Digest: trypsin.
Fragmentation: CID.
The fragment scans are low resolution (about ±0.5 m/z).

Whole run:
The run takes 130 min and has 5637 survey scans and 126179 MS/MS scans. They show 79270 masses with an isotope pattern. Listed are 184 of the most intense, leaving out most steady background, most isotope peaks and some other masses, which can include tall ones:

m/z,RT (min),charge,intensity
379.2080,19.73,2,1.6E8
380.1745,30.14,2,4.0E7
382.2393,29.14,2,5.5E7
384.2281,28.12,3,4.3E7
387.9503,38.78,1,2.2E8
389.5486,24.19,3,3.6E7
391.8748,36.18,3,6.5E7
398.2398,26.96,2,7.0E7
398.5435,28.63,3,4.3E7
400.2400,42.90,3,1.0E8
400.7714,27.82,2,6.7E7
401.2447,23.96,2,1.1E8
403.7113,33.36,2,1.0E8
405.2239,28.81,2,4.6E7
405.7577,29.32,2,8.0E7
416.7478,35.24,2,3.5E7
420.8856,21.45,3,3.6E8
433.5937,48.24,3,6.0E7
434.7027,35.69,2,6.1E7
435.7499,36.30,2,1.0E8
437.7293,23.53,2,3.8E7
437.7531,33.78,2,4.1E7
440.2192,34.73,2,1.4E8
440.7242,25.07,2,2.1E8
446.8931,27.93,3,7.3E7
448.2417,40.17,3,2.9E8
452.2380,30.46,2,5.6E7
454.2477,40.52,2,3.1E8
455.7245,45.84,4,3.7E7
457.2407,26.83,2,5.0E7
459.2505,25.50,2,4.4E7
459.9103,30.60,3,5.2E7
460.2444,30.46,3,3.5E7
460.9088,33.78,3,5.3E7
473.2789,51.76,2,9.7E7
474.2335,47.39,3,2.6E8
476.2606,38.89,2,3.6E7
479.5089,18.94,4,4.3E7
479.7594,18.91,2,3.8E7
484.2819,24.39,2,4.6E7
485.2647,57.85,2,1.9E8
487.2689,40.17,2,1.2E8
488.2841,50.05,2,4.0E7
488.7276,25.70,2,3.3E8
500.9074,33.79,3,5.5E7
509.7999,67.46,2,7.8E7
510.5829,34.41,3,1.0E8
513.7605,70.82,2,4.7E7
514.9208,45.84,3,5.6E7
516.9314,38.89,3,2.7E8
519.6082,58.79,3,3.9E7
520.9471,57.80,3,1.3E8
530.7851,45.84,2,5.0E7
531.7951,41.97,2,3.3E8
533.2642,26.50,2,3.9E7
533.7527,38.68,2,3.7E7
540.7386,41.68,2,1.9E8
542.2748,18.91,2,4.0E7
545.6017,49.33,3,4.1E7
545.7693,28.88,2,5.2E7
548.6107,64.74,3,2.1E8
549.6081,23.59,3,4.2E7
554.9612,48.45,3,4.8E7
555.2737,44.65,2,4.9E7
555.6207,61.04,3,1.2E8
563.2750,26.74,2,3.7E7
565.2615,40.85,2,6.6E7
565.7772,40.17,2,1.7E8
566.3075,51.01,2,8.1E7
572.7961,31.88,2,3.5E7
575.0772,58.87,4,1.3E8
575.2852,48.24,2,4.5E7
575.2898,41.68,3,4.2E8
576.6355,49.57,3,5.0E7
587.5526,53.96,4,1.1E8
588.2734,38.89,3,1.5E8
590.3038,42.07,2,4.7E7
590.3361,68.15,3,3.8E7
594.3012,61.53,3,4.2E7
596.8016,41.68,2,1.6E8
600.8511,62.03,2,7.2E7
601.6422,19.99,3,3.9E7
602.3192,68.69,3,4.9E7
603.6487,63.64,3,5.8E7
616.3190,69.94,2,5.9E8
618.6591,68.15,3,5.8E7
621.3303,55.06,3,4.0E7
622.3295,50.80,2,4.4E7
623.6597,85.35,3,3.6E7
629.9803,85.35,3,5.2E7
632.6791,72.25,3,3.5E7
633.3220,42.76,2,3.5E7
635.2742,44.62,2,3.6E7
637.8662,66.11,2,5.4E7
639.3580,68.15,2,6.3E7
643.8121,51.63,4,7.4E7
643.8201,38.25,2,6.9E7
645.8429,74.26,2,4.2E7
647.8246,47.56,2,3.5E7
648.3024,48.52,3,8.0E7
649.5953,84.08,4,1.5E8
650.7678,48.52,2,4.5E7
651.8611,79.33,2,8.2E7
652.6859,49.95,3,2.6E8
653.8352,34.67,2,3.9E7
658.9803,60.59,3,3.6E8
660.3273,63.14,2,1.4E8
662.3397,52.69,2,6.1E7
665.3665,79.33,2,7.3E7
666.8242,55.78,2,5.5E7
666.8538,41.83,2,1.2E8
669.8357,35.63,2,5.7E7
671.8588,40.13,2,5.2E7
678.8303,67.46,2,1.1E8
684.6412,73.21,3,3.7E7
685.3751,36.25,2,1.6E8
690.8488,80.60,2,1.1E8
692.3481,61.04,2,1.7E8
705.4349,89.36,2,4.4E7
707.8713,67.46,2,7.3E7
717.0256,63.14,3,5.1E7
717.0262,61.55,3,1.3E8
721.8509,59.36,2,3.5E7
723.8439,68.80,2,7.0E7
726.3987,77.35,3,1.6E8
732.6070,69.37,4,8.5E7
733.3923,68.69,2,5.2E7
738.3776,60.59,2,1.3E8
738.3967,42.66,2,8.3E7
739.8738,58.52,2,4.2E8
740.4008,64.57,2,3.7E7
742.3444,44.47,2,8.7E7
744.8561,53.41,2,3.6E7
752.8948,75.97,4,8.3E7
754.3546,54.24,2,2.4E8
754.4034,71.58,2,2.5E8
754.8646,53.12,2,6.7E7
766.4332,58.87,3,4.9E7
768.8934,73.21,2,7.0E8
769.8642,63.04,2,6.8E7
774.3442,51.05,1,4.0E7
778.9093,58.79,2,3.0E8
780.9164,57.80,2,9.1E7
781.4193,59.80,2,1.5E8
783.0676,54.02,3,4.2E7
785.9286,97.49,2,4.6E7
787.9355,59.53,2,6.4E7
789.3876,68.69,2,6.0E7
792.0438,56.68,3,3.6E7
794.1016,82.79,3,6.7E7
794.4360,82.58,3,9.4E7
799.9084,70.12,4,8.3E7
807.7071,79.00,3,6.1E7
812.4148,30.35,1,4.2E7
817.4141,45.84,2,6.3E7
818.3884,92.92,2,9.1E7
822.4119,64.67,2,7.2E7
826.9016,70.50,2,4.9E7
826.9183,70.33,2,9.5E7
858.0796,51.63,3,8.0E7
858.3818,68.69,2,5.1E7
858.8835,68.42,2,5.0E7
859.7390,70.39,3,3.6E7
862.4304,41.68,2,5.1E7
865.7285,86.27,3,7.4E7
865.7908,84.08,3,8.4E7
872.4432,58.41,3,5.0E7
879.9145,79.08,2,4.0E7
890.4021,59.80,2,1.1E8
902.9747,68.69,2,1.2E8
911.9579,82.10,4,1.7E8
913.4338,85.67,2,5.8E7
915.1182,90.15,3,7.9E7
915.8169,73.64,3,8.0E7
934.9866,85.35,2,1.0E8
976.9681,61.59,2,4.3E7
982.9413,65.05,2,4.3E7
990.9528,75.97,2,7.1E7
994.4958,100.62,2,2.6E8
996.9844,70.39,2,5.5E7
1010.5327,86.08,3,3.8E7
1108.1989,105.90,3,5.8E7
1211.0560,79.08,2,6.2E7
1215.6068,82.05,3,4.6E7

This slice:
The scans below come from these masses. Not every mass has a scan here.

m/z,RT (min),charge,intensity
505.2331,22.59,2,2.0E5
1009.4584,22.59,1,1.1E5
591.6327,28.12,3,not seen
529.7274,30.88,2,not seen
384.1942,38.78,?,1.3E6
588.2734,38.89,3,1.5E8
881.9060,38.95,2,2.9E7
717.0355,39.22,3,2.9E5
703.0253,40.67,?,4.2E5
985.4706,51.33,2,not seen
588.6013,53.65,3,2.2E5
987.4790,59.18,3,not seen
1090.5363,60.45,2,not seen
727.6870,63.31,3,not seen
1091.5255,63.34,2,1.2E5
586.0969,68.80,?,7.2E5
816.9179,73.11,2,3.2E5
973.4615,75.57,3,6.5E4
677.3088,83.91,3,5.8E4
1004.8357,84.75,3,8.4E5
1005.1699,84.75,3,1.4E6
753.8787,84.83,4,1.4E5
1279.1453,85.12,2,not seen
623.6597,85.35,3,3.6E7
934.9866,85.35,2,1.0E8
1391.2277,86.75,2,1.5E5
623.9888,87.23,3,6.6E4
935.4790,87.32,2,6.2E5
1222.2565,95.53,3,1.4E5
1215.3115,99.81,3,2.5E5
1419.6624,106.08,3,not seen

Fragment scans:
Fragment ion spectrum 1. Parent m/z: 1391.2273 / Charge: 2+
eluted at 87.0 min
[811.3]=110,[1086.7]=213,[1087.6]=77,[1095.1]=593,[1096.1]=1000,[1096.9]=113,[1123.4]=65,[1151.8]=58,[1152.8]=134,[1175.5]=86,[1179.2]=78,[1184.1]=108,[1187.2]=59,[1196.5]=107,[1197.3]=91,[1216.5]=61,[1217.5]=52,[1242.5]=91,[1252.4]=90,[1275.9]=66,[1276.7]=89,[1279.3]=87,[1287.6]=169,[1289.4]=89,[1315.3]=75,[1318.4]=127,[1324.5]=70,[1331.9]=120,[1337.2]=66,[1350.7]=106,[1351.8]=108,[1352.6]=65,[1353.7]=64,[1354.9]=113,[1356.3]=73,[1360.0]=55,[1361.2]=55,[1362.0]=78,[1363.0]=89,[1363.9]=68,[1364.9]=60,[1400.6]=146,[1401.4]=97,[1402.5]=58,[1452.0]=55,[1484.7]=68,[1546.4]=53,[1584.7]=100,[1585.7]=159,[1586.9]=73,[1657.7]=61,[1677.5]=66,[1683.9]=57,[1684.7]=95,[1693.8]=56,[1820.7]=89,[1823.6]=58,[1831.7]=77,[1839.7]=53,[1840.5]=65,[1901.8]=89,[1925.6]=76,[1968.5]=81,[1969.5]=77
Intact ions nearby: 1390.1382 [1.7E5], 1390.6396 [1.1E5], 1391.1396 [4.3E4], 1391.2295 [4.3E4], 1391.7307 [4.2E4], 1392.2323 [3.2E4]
Leading candidate: unidentified

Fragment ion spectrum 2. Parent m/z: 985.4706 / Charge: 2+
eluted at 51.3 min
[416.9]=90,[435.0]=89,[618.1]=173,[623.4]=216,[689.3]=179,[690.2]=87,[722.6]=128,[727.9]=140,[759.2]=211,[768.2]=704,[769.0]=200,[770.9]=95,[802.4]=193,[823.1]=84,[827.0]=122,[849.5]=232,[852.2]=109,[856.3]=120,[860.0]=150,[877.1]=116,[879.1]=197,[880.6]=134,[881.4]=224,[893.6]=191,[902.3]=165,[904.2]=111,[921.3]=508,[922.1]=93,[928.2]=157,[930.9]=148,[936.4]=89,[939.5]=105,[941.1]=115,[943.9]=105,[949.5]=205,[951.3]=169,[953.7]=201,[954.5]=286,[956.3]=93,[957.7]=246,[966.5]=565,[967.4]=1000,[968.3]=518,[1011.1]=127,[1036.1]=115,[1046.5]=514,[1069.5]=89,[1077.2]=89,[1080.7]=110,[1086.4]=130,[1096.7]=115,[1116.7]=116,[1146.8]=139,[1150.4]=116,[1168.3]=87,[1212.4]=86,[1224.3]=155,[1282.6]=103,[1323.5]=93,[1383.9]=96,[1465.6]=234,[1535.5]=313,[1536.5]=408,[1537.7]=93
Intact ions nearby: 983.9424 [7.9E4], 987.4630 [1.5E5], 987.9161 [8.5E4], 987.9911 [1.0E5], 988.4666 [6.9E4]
Leading candidate: FTSVPDSM(ox)GMVLAQQNTK - 80%; or FTSVPDSMGM(ox)VLAQQNTK - 10%
What each peak is, assuming the first:
- b_4, 435.0
- y_5, 618.1
- y_6, 689.3
- y_6+i, 690.2
- y_14^2, 768.2
- y_7, 802.4
- b_8, 881.4
- b_10, 1069.5
- b_11-H2O, 1150.4
- b_11, 1168.3
- y_12, 1323.5
- y_14, 1535.5

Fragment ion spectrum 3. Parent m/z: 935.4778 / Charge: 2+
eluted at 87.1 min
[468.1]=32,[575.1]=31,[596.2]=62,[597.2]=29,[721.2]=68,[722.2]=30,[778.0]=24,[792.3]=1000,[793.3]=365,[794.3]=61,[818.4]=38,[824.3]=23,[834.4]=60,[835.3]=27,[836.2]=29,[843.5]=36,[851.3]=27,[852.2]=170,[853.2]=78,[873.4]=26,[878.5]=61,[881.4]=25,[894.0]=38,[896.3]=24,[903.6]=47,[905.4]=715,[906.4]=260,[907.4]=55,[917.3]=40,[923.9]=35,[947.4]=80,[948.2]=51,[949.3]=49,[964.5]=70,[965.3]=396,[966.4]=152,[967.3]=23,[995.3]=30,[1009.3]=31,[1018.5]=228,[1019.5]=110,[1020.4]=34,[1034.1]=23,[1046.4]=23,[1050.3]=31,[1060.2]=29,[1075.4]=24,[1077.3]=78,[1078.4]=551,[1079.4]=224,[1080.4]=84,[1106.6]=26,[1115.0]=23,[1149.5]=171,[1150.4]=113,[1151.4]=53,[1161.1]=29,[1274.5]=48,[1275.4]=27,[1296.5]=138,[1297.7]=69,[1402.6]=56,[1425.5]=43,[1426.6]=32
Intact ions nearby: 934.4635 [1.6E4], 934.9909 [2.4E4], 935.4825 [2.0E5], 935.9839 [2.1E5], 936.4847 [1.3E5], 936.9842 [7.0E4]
Leading candidate: LAMQ(deam)EFMILPVGASSFK - 95%
What each peak is:
- y_4, 468.1
- y_6, 596.2
- y_6+i, 597.2
- b_6, 721.2
- b_6+i, 722.2
- y_8, 792.3
- y_8+i, 793.3
- a_7, 824.3
- b_7, 852.2
- b_7+i, 853.2
- y_9, 905.4
- y_9+i, 906.4
- b_8-H2O, 947.4
- b_8, 965.3
- b_8+i, 966.4
- y_10, 1018.5
- y_10+i, 1019.5
- b_9, 1078.4
- b_9+i, 1079.4
- y_11, 1149.5
- y_11+i, 1150.4
- b_11, 1274.5
- b_11+i, 1275.4
- y_12, 1296.5
- y_12+i, 1297.7
- b_13, 1402.6

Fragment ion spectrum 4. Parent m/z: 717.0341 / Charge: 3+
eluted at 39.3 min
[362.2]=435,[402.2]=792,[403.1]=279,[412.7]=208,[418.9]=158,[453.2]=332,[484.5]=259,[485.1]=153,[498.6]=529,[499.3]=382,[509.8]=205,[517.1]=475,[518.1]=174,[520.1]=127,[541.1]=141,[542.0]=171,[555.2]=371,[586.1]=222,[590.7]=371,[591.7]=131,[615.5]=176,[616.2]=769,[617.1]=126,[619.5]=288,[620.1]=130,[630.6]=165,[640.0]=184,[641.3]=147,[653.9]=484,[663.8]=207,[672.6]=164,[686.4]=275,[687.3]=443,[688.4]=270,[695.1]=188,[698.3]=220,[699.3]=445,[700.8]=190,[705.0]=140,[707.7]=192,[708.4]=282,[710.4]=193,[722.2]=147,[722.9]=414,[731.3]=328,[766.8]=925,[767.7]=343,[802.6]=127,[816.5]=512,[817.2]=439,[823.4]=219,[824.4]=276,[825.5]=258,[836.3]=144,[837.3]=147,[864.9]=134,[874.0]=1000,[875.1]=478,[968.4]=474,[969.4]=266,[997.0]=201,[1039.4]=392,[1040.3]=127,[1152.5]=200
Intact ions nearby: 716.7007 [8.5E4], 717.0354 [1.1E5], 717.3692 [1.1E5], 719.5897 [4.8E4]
Leading candidate: RINMAHLC(cam)IAGSHAVN(deam)GVAR selected as M+1 - 90%
What each peak is:
- b_6^2, 362.2
- y_4, 402.2
- y_4+i, 403.1
- y_8^2, 412.7
- b_7^2, 418.9
- y_10^2, 485.1
- y_5, 517.1
- y_5+i, 518.1
- y_11^2, 520.1
- b_9^2, 555.2
- b_10^2, 590.7
- y_6, 616.2
- y_6+i, 617.1
- b_11^2, 619.5
- b_12-H2O^2, 653.9
- y_7, 687.3
- b_13^2, 731.3
- b_14^2, 766.8
- b_15^2, 816.5
- y_8, 824.4
- b_7, 836.3
- b_16-H2O^2, 864.9
- b_16^2, 874.0
- y_10, 968.4
- y_10+i, 969.4
- y_11, 1039.4
- y_11+i, 1040.3
- y_12, 1152.5

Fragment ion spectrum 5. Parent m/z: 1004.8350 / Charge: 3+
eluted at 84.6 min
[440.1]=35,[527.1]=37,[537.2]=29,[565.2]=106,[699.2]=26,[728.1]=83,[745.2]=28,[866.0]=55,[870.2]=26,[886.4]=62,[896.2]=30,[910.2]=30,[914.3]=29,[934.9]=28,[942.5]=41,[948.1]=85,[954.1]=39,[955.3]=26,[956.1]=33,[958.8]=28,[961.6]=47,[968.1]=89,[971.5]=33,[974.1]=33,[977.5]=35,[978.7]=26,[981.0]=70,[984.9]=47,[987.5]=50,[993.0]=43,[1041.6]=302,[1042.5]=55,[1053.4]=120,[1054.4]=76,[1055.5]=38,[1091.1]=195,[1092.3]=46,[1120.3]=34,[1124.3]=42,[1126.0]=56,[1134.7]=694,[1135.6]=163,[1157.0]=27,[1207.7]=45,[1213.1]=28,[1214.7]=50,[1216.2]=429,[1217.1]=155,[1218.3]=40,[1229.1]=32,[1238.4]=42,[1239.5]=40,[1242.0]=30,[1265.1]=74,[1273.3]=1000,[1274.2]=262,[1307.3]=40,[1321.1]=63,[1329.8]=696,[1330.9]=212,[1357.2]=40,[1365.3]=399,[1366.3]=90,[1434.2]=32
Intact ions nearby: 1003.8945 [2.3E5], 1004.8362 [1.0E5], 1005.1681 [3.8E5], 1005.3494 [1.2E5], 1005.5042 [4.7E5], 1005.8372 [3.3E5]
Leading candidate: LGLALNYSVFYYEIQNAPEQAC(cam)HLAK - 99%
What each peak is:
- b_6-NH3, 565.2
- y_15^2, 886.4
- y_24^3, 948.1
- y_16^2, 968.1
- y_17^2, 1041.6
- y_9, 1053.4
- y_9+i, 1054.4
- y_18^2, 1091.1
- y_19^2, 1134.7
- y_20^2, 1216.2
- y_21^2 or b_22^2, 1273.3
- y_22^2, 1329.8
- y_23^2, 1365.3

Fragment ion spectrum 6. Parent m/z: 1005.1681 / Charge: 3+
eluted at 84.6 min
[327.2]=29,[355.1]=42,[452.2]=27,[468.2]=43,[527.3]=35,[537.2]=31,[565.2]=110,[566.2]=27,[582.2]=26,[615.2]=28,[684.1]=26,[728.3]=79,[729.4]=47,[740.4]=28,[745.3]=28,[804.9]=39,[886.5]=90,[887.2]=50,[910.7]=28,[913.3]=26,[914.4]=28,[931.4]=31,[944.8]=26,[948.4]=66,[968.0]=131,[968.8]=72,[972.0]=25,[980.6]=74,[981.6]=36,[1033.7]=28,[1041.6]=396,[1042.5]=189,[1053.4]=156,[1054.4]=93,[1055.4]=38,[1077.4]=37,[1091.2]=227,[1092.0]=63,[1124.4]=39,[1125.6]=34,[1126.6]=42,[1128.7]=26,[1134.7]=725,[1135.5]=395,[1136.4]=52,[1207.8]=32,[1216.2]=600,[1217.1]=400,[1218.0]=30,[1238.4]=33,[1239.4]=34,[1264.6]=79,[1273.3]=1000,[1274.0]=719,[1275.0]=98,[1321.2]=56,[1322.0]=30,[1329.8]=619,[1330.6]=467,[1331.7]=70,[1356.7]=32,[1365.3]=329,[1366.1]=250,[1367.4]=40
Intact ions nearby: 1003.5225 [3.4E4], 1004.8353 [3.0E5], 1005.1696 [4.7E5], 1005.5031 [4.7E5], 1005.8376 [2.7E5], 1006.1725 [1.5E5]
Leading candidate: LGLALNYSVFYYEIQNAPEQAC(cam)HLAK selected as M+1 - 90%
What each peak is:
- b_4, 355.1
- b_6-NH3, 565.2
- b_6-NH3+i, 566.2
- y_13^2, 740.4
- b_7, 745.3
- y_14^2, 804.9
- y_15^2, 886.5
- b_9, 931.4
- y_16^2, 968.0
- b_17^2, 980.6
- y_17^2, 1041.6
- y_9, 1053.4
- y_9+i, 1054.4
- y_18^2, 1091.2
- y_10, 1124.4
- y_10+i, 1125.6
- y_19^2, 1134.7
- y_20^2, 1216.2
- y_21^2 or b_22^2, 1273.3
- y_22^2, 1329.8
- y_23^2, 1365.3

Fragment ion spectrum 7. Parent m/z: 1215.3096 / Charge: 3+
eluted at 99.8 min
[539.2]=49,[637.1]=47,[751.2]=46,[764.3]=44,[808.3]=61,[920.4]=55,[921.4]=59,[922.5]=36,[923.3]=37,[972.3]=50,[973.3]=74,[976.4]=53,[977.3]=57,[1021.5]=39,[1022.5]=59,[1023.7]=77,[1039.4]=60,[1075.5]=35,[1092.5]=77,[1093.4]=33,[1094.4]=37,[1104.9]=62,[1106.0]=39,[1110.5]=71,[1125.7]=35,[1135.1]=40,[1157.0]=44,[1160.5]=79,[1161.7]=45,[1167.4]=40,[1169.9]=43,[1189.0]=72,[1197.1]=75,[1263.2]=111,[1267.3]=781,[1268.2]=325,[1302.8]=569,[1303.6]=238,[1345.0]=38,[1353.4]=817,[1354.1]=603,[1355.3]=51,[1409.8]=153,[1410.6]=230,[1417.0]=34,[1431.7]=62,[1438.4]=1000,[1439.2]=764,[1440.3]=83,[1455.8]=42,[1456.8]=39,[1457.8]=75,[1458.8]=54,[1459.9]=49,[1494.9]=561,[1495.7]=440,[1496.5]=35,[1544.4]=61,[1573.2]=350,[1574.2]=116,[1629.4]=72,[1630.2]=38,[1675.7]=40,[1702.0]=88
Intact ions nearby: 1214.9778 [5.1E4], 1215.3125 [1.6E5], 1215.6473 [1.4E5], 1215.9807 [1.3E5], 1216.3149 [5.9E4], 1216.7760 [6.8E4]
Leading candidate: QLGSLGVLGITAPVQYGGSGLGYLEHVLVMEEISR selected as M+1 - 90%
What each peak is:
- b_6-NH3, 539.2
- y_6, 764.3
- b_11-NH3, 1022.5
- y_19^2, 1023.7
- y_9, 1075.5
- b_12, 1110.5
- y_23^2, 1267.3
- y_24^2, 1302.8
- y_25^2, 1353.4
- y_26^2, 1409.8
- y_27^2, 1438.4
- y_28^2, 1494.9
- y_29^2, 1544.4
- y_30^2, 1573.2
- y_31^2, 1629.4

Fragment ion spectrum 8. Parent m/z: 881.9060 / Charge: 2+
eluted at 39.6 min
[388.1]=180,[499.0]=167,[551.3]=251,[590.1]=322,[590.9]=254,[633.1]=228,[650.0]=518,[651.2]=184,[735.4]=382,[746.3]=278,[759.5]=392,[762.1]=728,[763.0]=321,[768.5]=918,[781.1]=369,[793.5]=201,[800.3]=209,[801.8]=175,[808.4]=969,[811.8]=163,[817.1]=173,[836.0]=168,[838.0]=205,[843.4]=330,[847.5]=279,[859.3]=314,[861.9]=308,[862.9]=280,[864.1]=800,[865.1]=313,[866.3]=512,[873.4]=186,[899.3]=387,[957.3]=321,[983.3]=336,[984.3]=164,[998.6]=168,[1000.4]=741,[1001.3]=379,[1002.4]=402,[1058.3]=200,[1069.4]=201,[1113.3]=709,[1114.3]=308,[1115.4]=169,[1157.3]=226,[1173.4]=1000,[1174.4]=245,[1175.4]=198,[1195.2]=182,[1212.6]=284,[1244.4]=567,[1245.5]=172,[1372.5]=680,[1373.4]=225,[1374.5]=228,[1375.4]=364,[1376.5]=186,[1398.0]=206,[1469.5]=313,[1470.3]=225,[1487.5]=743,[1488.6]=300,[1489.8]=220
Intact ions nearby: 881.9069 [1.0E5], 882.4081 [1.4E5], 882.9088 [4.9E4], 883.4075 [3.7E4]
Leading candidate: NIC(cam)YVITHGDAKDQE - 99%
What each peak is:
- b_3, 388.1
- y_5, 590.1
- b_5-NH3, 633.1
- b_5, 650.0
- b_5+i, 651.2
- b_6-NH3, 746.3
- y_7, 762.1
- y_7+i, 763.0
- y_13^2, 768.5
- b_14^2, 808.4
- b_7, 864.1
- b_7+i, 865.1
- y_8, 899.3
- b_8-H2O or y_9-NH3, 983.3
- y_9, 1000.4
- b_9, 1058.3
- y_10, 1113.3
- y_10+i, 1114.3
- b_10, 1173.4
- b_10+i, 1174.4
- y_11, 1212.6
- b_11, 1244.4
- b_11+i, 1245.5
- b_12, 1372.5
- b_12+i, 1373.4
- y_12, 1375.4
- y_12+i, 1376.5
- b_13-H2O, 1469.5
- b_13, 1487.5
- b_13+i, 1488.6

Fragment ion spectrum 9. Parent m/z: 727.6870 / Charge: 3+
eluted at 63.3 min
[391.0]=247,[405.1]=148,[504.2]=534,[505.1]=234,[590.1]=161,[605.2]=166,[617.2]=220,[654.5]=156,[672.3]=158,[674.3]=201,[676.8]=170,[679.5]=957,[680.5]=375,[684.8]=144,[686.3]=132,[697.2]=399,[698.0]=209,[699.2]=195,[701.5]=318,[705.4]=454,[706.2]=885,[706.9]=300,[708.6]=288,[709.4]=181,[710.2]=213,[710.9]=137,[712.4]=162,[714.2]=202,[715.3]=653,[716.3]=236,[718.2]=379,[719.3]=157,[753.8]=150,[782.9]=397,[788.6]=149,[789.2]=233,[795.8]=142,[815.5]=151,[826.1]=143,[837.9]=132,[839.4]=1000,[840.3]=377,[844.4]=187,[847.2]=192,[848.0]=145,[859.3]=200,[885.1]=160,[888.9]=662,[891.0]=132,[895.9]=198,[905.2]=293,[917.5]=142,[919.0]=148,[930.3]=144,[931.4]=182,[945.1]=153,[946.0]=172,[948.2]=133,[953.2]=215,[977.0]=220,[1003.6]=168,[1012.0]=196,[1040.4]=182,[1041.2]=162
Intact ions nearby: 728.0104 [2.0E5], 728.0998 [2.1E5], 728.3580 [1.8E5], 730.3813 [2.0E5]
Leading candidate: YQVITN(deam)GGQC(cam)EAELIVEEK - 45%; or YQVITNGGQ(deam)C(cam)EAELIVEEK - 30%
What each peak is, assuming the first:
- b_3, 391.0
- y_3, 405.1
- y_4 or b_4, 504.2
- b_5, 605.2
- y_5, 617.2
- y_11^2, 674.3
- b_14^2, 782.9
- y_15^2 or b_15^2, 839.4
- y_7, 859.3
- b_16^2, 888.9
- y_16^2, 895.9
- y_8, 930.3
- b_17^2, 953.2

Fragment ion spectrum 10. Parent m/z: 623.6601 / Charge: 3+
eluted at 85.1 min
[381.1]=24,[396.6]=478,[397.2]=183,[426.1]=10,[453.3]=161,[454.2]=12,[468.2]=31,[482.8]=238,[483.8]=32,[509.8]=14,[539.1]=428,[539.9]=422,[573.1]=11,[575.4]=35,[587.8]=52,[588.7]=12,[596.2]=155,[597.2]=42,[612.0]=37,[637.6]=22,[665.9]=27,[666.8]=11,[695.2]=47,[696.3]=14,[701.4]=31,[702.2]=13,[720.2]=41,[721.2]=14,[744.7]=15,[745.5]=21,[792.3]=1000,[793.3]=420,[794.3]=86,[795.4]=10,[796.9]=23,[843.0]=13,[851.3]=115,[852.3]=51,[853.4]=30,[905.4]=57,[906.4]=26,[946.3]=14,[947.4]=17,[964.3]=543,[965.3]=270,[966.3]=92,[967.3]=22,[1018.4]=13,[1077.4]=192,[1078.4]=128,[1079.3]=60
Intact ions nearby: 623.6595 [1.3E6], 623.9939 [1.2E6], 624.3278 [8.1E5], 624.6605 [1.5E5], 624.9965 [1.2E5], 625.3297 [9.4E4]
Against scan 3, the neutral mass is about 0.98 Da lighter. Recurring here: that scan's y_4, y_6, y_8 and y_9.
Leading candidate: LAMQEFMILPVGASSFK - 99%
What each peak is:
- y_3, 381.1
- y_8^2, 396.6
- y_9^2, 453.3
- y_4, 468.2
- b_8^2, 482.8
- y_5, 539.1
- b_5, 573.1
- y_11^2, 575.4
- b_10^2, 587.8
- y_6, 596.2
- y_6+i, 597.2
- b_12^2, 665.9
- y_7, 695.2
- y_7+i, 696.3
- b_13^2, 701.4
- b_6, 720.2
- b_6+i, 721.2
- y_8, 792.3
- y_8+i, 793.3
- b_7, 851.3
- b_7+i, 852.3
- y_9, 905.4
- y_9+i, 906.4
- b_8, 964.3
- b_8+i, 965.3
- b_9, 1077.4
- b_9+i, 1078.4

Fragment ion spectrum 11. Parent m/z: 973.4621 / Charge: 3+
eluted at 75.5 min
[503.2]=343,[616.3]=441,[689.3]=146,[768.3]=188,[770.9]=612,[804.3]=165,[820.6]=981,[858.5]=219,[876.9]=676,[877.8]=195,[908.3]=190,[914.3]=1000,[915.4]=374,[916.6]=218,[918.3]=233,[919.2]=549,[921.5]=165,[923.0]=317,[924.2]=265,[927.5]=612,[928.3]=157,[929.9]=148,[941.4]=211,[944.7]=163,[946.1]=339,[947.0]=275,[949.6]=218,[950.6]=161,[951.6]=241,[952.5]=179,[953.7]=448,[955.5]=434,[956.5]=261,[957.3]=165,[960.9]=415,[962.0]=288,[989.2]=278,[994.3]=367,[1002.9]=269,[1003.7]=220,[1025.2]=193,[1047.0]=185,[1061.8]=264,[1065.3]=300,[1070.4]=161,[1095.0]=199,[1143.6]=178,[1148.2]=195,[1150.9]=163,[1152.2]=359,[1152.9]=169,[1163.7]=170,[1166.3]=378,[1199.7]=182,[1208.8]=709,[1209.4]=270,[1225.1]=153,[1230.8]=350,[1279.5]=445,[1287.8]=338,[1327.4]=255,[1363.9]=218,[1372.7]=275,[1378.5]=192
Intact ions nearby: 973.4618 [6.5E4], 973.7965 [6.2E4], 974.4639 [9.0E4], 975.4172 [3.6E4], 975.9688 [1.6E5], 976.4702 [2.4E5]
Leading candidate: AGHPFMWNEHLGYVLTC(triox)PSNLGTGLR - 90%
What each peak is:
- y_5, 503.2
- y_6, 616.3
- b_12^2, 689.3
- b_13^2, 770.9
- b_14^2, 820.6
- b_15^2, 876.9
- y_9, 914.3
- y_9+i, 915.4
- b_16-H2O^2, 918.3
- b_8-NH3, 924.2
- b_16^2, 927.5
- b_8, 941.4
- b_17^2, 1002.9
- y_10, 1065.3
- b_9, 1070.4
- b_19^2, 1095.0
- b_20^2, 1152.2
- y_11, 1166.3
- b_21^2, 1208.8
- y_12, 1279.5
- b_23^2, 1287.8
- b_25^2, 1372.7
- y_13, 1378.5

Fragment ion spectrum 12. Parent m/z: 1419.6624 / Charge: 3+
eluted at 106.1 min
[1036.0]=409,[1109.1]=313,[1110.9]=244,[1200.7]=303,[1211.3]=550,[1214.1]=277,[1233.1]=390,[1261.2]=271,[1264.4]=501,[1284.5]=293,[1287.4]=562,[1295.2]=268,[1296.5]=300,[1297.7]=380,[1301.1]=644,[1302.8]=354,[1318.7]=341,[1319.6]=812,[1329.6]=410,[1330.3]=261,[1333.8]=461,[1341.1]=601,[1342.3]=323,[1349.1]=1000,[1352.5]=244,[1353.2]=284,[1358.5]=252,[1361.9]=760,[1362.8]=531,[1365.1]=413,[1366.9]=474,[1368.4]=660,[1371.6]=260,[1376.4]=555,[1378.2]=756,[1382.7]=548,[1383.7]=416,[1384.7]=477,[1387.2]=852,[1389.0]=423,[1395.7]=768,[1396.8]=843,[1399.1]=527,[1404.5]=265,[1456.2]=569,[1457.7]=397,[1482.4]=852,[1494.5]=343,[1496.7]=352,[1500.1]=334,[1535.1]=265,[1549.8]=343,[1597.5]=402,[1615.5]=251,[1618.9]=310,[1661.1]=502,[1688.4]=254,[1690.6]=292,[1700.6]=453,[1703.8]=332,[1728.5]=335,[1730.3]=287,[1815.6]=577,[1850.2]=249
Leading candidate: NRPLLDFVSMEELNDMDDYDSEDDNDWRPTVVKRK - 30%
What each peak is:
- y_10 or b_11-H2O, 1284.5

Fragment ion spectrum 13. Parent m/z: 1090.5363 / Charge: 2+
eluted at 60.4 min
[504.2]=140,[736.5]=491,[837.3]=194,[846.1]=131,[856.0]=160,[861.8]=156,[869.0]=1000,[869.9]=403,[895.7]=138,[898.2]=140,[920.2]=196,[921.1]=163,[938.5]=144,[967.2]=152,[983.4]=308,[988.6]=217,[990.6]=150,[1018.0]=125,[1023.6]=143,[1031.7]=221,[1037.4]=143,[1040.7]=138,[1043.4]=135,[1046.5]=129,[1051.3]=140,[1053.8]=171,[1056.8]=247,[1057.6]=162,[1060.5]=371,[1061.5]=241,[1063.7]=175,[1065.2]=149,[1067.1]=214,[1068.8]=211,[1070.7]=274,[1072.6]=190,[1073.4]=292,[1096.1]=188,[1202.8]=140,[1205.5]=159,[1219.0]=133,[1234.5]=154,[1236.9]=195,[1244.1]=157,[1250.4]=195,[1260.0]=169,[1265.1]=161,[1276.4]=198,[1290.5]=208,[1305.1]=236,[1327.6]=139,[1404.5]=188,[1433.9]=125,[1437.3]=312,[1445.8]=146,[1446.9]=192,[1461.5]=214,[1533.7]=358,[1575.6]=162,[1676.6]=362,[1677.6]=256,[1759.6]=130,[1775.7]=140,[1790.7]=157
Leading candidate: YQVITNGGQC(cam)EAELIVEEK - 90%
What each peak is:
- y_4 or b_4, 504.2
- b_11, 1250.4
- y_12, 1404.5
- y_13, 1461.5
- y_14, 1575.6
- y_15, 1676.6
- y_15+i, 1677.6
- b_16, 1775.7

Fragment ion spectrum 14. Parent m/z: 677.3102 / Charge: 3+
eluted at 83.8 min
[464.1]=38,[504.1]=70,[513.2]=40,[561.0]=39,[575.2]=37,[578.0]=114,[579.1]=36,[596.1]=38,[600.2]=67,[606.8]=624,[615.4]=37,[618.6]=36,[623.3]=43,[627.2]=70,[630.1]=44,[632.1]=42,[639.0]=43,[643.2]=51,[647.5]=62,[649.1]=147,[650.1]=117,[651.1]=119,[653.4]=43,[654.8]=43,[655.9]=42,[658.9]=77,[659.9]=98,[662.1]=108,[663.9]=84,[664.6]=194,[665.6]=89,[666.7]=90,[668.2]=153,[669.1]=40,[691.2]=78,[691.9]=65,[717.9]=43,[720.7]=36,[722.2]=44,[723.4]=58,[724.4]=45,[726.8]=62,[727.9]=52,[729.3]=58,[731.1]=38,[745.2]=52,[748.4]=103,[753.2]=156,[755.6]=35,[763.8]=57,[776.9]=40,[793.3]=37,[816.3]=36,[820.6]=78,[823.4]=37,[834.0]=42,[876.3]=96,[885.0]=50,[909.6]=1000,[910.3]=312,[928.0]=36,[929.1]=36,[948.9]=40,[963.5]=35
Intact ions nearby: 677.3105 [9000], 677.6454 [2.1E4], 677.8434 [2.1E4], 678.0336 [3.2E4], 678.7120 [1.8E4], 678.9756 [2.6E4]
Leading candidate: NFELAFTMAENLANC(cam)ER - 90%
What each peak is:
- y_3, 464.1
- b_5, 575.2
- y_4, 578.0
- y_4+i, 579.1
- y_5, 649.1
- b_6, 722.2
- b_7, 823.4
- y_7, 876.3

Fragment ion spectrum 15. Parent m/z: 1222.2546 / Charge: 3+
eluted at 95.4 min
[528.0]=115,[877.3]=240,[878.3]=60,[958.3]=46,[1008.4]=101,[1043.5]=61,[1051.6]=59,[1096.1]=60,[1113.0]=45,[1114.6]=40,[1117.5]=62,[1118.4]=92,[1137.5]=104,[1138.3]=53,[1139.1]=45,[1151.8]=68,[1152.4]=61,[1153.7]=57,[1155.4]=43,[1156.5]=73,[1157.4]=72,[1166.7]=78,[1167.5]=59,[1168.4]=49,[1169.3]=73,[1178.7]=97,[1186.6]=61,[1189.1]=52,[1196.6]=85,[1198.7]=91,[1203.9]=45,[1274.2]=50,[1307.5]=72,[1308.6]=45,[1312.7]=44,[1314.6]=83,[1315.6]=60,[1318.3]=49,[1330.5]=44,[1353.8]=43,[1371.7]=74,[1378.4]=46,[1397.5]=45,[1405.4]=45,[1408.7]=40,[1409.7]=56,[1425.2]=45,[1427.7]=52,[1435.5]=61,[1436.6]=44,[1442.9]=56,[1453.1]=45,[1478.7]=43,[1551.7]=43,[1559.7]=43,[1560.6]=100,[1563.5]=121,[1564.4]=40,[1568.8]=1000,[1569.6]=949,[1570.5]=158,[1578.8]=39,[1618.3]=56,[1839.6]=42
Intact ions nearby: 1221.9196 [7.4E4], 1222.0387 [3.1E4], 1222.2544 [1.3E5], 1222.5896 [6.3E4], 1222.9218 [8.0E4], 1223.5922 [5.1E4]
Leading candidate: AEEVVPPAMYQFSQYVC(cam)QQTGLEMPQLPTPPK selected as M+1 - 70%
What each peak is:
- b_5, 528.0
- y_8, 877.3
- y_8+i, 878.3
- y_9, 1008.4
- y_10, 1137.5
- y_10+i, 1138.3
- b_20^2, 1178.7
- b_21-H2O^2, 1198.7
- y_12, 1307.5
- y_12+i, 1308.6
- y_13, 1408.7
- b_14-NH3 or y_27-NH3^2, 1560.6
- b_27^2, 1563.5
- y_27^2, 1568.8
- y_28^2, 1618.3
- b_16, 1839.6

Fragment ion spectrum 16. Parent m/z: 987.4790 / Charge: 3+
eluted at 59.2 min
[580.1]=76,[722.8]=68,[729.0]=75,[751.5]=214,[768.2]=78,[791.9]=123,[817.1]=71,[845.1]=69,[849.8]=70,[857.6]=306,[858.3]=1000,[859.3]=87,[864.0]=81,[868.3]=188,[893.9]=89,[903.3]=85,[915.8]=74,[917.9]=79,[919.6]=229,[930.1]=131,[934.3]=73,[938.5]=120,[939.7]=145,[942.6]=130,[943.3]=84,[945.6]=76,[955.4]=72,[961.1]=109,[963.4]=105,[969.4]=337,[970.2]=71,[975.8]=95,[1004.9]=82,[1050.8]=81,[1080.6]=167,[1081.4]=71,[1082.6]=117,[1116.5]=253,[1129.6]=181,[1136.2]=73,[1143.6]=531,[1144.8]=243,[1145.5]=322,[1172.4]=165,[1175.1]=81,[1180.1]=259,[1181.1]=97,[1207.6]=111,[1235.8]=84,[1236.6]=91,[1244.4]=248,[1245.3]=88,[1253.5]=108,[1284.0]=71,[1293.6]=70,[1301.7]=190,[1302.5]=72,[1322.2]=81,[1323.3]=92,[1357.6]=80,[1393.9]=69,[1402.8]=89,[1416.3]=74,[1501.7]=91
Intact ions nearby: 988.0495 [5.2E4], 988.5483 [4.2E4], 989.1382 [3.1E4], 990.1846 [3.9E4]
Leading candidate: VGDSPCIGAGGYADNNLGAVSTTGHGESILK - 85%
What each peak is:
- y_17^2, 849.8
- b_10, 857.6
- b_19-H2O^2, 858.3
- y_27^3, 868.3
- y_19^2, 942.6
- y_23^2, 1116.5
- y_11, 1129.6
- y_24-H2O^2, 1136.2
- y_24^2, 1145.5
- y_26^2, 1253.5
- y_27^2, 1301.7
- y_29-H2O^2, 1393.9
- y_29^2, 1402.8

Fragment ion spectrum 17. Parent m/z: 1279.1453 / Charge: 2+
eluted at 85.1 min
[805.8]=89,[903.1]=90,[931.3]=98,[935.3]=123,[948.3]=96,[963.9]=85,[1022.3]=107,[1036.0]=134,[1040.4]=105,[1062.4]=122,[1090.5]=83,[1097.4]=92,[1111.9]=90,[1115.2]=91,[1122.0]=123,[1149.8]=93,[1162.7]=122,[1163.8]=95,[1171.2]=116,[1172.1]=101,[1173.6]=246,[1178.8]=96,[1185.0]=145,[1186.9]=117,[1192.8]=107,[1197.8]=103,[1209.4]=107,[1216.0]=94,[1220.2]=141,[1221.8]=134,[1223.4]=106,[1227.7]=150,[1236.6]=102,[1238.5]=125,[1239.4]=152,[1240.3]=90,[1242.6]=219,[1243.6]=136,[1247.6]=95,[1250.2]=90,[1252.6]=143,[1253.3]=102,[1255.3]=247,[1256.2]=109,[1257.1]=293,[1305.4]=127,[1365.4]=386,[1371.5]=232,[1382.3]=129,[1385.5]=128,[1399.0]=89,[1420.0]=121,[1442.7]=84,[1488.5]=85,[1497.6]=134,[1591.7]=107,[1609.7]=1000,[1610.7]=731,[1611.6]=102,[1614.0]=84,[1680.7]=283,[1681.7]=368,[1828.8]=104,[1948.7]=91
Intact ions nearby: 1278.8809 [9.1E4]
Leading candidate: TNVGDEGGFAPNILENNEALELLK - 50%
What each peak is:
- b_10-NH3, 931.3
- b_10, 948.3
- y_19^2, 1036.0
- y_21^2, 1122.0
- b_13-NH3, 1255.3
- b_13-NH3+i, 1256.2
- b_14, 1385.5
- b_15-NH3, 1497.6
- y_14-H2O, 1591.7
- y_14, 1609.7
- y_14+i, 1610.7
- y_15, 1680.7

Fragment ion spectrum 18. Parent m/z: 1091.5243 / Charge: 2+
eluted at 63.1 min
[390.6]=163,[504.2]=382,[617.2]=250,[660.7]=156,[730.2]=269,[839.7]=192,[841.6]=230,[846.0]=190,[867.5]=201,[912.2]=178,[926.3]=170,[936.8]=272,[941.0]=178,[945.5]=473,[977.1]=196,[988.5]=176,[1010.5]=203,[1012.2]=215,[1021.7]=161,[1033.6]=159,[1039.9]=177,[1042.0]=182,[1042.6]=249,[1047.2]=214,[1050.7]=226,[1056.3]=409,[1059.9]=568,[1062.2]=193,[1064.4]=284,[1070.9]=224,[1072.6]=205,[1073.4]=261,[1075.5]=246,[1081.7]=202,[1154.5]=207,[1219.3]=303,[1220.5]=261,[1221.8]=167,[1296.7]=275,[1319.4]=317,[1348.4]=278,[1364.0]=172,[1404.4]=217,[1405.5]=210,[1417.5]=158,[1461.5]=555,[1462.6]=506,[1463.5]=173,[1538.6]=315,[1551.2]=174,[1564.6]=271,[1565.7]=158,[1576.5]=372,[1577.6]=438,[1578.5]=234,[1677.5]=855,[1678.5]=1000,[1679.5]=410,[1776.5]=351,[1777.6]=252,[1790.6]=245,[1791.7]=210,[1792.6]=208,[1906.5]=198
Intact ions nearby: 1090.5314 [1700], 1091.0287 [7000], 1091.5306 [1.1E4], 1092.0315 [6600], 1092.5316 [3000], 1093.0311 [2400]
Leading candidate: YQVITNGGQ(deam)C(cam)EAELIVEEK selected as M+1 - 85%
What each peak is:
- b_4 or y_4, 504.2
- y_5, 617.2
- y_6, 730.2
- y_8-H2O, 912.2
- y_17^2, 945.5
- parent-H2O^2, 1081.7
- y_10, 1219.3
- y_10+i, 1220.5
- y_11, 1348.4
- b_14, 1564.6
- b_14+i, 1565.7
- y_14, 1576.5
- y_14+i, 1577.6
- y_15, 1677.5
- y_15+i, 1678.5
- b_16, 1776.5
- b_16+i, 1777.6
- y_16, 1790.6
- y_16+i, 1791.7

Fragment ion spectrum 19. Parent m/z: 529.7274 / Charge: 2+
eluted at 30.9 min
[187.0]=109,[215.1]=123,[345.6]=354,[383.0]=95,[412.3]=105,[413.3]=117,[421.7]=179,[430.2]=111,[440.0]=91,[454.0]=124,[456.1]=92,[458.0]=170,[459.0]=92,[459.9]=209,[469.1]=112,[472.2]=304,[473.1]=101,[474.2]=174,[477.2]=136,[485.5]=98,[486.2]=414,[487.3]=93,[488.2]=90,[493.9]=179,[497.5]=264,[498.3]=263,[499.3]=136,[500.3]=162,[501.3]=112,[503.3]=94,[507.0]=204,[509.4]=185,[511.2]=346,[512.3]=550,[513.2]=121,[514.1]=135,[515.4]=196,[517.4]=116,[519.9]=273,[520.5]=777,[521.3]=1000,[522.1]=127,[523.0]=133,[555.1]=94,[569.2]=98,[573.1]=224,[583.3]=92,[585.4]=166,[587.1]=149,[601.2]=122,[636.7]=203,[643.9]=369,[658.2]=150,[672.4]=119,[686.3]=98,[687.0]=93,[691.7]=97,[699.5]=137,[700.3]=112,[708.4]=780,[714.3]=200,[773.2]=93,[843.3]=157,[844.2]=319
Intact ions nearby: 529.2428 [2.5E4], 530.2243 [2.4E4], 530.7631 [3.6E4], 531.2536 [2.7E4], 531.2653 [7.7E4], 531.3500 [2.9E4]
Leading candidate: EGGGGGADGPER - 50%
What each peak is:
- b_2, 187.0
- y_4, 458.0
- b_7, 486.2
- b_7+i, 487.3
- parent-H2O^2, 520.5
- y_5, 573.1
- b_8, 601.2
- y_6, 643.9
- b_9, 658.2

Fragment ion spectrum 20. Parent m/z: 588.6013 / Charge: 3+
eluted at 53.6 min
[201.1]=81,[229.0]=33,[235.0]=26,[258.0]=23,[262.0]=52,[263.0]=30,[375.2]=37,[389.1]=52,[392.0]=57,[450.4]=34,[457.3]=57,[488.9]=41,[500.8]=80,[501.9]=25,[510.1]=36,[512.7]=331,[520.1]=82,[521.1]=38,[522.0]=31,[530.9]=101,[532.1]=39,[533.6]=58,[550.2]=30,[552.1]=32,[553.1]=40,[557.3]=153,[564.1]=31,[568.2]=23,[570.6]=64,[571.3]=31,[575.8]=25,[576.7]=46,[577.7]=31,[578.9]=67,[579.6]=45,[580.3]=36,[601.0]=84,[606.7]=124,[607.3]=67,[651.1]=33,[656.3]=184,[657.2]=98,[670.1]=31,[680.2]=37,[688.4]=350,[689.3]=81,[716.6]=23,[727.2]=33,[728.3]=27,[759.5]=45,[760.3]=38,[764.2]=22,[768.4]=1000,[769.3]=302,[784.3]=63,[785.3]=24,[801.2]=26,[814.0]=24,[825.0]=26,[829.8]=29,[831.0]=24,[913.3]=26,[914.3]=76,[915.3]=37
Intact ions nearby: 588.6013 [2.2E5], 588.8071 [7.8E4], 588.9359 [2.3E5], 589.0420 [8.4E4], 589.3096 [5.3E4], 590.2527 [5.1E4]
Leading candidate: N(deam)IC(cam)YVITHGDAKDQE - 98%
What each peak is:
- a_2, 201.1
- b_2, 229.0
- b_3, 389.1
- y_8^2, 450.4
- y_9^2, 500.8
- y_13^3, 512.7
- b_4, 552.1
- y_10^2, 557.3
- y_11^2, 606.7
- y_12^2, 688.4
- b_6, 764.2
- y_13^2, 768.4
- y_14^2, 825.0

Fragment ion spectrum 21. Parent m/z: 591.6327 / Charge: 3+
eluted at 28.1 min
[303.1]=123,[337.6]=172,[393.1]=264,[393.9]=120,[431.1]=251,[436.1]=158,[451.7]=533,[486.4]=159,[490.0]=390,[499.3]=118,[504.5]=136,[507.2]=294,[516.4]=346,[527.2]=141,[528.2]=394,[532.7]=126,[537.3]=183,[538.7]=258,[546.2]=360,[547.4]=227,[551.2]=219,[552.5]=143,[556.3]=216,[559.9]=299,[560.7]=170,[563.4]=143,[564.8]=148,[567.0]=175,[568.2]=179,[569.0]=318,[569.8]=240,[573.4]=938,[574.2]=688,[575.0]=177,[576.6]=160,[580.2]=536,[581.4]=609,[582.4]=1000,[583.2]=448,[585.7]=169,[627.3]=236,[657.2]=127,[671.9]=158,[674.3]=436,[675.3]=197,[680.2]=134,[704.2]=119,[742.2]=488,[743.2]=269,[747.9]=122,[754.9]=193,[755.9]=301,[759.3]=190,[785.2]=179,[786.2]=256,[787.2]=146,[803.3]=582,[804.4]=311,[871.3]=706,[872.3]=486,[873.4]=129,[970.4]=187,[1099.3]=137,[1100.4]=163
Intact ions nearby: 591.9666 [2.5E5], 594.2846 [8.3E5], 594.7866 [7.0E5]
Leading candidate: VRELEN(deam)EVENEQKR - 90%
What each peak is:
- y_2, 303.1
- y_5^2, 337.6
- y_3, 431.1
- b_7^2, 436.1
- y_7^2, 451.7
- y_8^2, 516.4
- parent-H2O^3, 585.7
- b_5, 627.3
- y_5-NH3, 657.2
- b_11^2, 671.9
- y_5, 674.3
- y_5+i, 675.3
- b_6, 742.2
- b_6+i, 743.2
- y_12^2, 759.3
- y_6, 803.3
- y_6+i, 804.4
- b_7, 871.3
- b_7+i, 872.3
- b_8, 970.4

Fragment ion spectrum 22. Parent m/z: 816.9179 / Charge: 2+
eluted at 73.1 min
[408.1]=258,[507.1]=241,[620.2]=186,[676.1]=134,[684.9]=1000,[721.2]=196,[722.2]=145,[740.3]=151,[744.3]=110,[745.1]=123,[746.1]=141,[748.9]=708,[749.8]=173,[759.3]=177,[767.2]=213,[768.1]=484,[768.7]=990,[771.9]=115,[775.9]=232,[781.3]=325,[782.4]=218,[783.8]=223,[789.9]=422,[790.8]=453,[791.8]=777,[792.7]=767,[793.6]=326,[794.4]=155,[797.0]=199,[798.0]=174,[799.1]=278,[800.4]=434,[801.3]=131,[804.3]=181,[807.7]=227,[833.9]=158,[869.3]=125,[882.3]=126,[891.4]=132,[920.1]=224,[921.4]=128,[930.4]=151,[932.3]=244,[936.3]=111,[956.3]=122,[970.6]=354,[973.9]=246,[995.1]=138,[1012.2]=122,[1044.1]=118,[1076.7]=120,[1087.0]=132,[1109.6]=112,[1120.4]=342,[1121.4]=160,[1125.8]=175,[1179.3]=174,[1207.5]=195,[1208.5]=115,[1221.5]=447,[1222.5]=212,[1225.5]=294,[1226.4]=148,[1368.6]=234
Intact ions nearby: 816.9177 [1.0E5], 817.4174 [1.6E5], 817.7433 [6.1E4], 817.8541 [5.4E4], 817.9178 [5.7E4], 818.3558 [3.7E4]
Leading candidate: TYFTN(deam)NVATLVFNK - 50%; or TYFTNN(deam)VATLVFNK - 50%
What each peak is, assuming the first:
- y_3, 408.1
- y_4, 507.1
- y_5, 620.2
- y_12^2, 684.9
- y_6, 721.2
- parent-H2O^2, 807.7
- y_8, 891.4
- y_10, 1120.4
- y_10+i, 1121.4
- b_11-H2O, 1207.5
- y_11, 1221.5
- y_11+i, 1222.5
- b_11, 1225.5
- b_11+i, 1226.4
- y_12, 1368.6

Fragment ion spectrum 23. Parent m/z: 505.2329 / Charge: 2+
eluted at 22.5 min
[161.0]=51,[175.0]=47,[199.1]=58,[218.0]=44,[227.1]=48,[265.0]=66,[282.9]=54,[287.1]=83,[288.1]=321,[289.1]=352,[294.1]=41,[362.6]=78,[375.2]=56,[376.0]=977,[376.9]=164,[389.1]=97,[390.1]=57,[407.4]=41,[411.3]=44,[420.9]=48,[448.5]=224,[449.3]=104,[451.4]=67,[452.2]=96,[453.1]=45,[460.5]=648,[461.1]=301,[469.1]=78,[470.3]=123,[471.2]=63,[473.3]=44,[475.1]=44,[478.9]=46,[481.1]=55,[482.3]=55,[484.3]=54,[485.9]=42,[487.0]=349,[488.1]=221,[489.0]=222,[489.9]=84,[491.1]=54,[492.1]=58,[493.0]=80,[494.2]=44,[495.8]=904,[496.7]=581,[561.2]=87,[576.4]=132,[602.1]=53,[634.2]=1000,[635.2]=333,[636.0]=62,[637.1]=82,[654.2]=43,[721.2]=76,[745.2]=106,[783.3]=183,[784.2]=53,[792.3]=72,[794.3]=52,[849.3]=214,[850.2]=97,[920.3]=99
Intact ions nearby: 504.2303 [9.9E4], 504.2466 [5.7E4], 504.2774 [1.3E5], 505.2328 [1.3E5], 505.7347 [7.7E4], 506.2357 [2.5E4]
Leading candidate: YTPSGQSGAAA - 98%
What each peak is:
- y_2, 161.0
- b_2, 265.0
- y_4, 289.1
- y_5, 376.0
- y_5+i, 376.9
- b_4, 449.3
- parent-H2O^2, 495.8
- y_7, 561.2
- b_6, 634.2
- b_6+i, 635.2
- b_7, 721.2
- y_9, 745.2
- b_9, 849.3
- b_9+i, 850.2
- b_10, 920.3

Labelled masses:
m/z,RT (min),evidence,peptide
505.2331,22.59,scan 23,YTPSGQSGAAA
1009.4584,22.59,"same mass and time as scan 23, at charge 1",YTPSGQSGAAA
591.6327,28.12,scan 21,VRELEN(deam)EVENEQKR
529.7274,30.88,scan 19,EGGGGGADGPER (uncertain)
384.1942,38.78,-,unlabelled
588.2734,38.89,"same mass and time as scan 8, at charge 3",NIC(cam)YVITHGDAKDQE
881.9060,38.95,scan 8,NIC(cam)YVITHGDAKDQE
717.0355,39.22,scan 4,RINMAHLC(cam)IAGSHAVN(deam)GVAR selected as M+1
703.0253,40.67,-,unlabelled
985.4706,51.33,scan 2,FTSVPDSM(ox)GMVLAQQNTK (site uncertain)
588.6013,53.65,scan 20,N(deam)IC(cam)YVITHGDAKDQE
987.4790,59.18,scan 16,VGDSPCIGAGGYADNNLGAVSTTGHGESILK
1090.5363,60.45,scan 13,YQVITNGGQC(cam)EAELIVEEK
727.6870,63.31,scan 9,YQVITN(deam)GGQC(cam)EAELIVEEK (only a guess)
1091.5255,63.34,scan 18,YQVITNGGQ(deam)C(cam)EAELIVEEK selected as M+1
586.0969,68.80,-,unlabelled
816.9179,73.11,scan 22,TYFTN(deam)NVATLVFNK (site uncertain)
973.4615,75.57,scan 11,AGHPFMWNEHLGYVLTC(triox)PSNLGTGLR
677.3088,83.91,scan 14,NFELAFTMAENLANC(cam)ER
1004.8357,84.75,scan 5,LGLALNYSVFYYEIQNAPEQAC(cam)HLAK
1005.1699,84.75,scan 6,LGLALNYSVFYYEIQNAPEQAC(cam)HLAK selected as M+1
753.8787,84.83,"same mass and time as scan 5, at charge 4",LGLALNYSVFYYEIQNAPEQAC(cam)HLAK
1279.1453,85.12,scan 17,TNVGDEGGFAPNILENNEALELLK (uncertain)
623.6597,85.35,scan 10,LAMQEFMILPVGASSFK
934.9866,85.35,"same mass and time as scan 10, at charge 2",LAMQEFMILPVGASSFK
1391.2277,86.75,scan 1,unlabelled
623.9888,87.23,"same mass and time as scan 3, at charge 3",LAMQ(deam)EFMILPVGASSFK
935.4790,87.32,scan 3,LAMQ(deam)EFMILPVGASSFK
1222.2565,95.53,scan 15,AEEVVPPAMYQFSQYVC(cam)QQTGLEMPQLPTPPK selected as M+1 (uncertain)
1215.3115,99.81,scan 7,QLGSLGVLGITAPVQYGGSGLGYLEHVLVMEEISR selected as M+1
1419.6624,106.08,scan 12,NRPLLDFVSMEELNDMDDYDSEDDNDWRPTVVKRK (only a guess)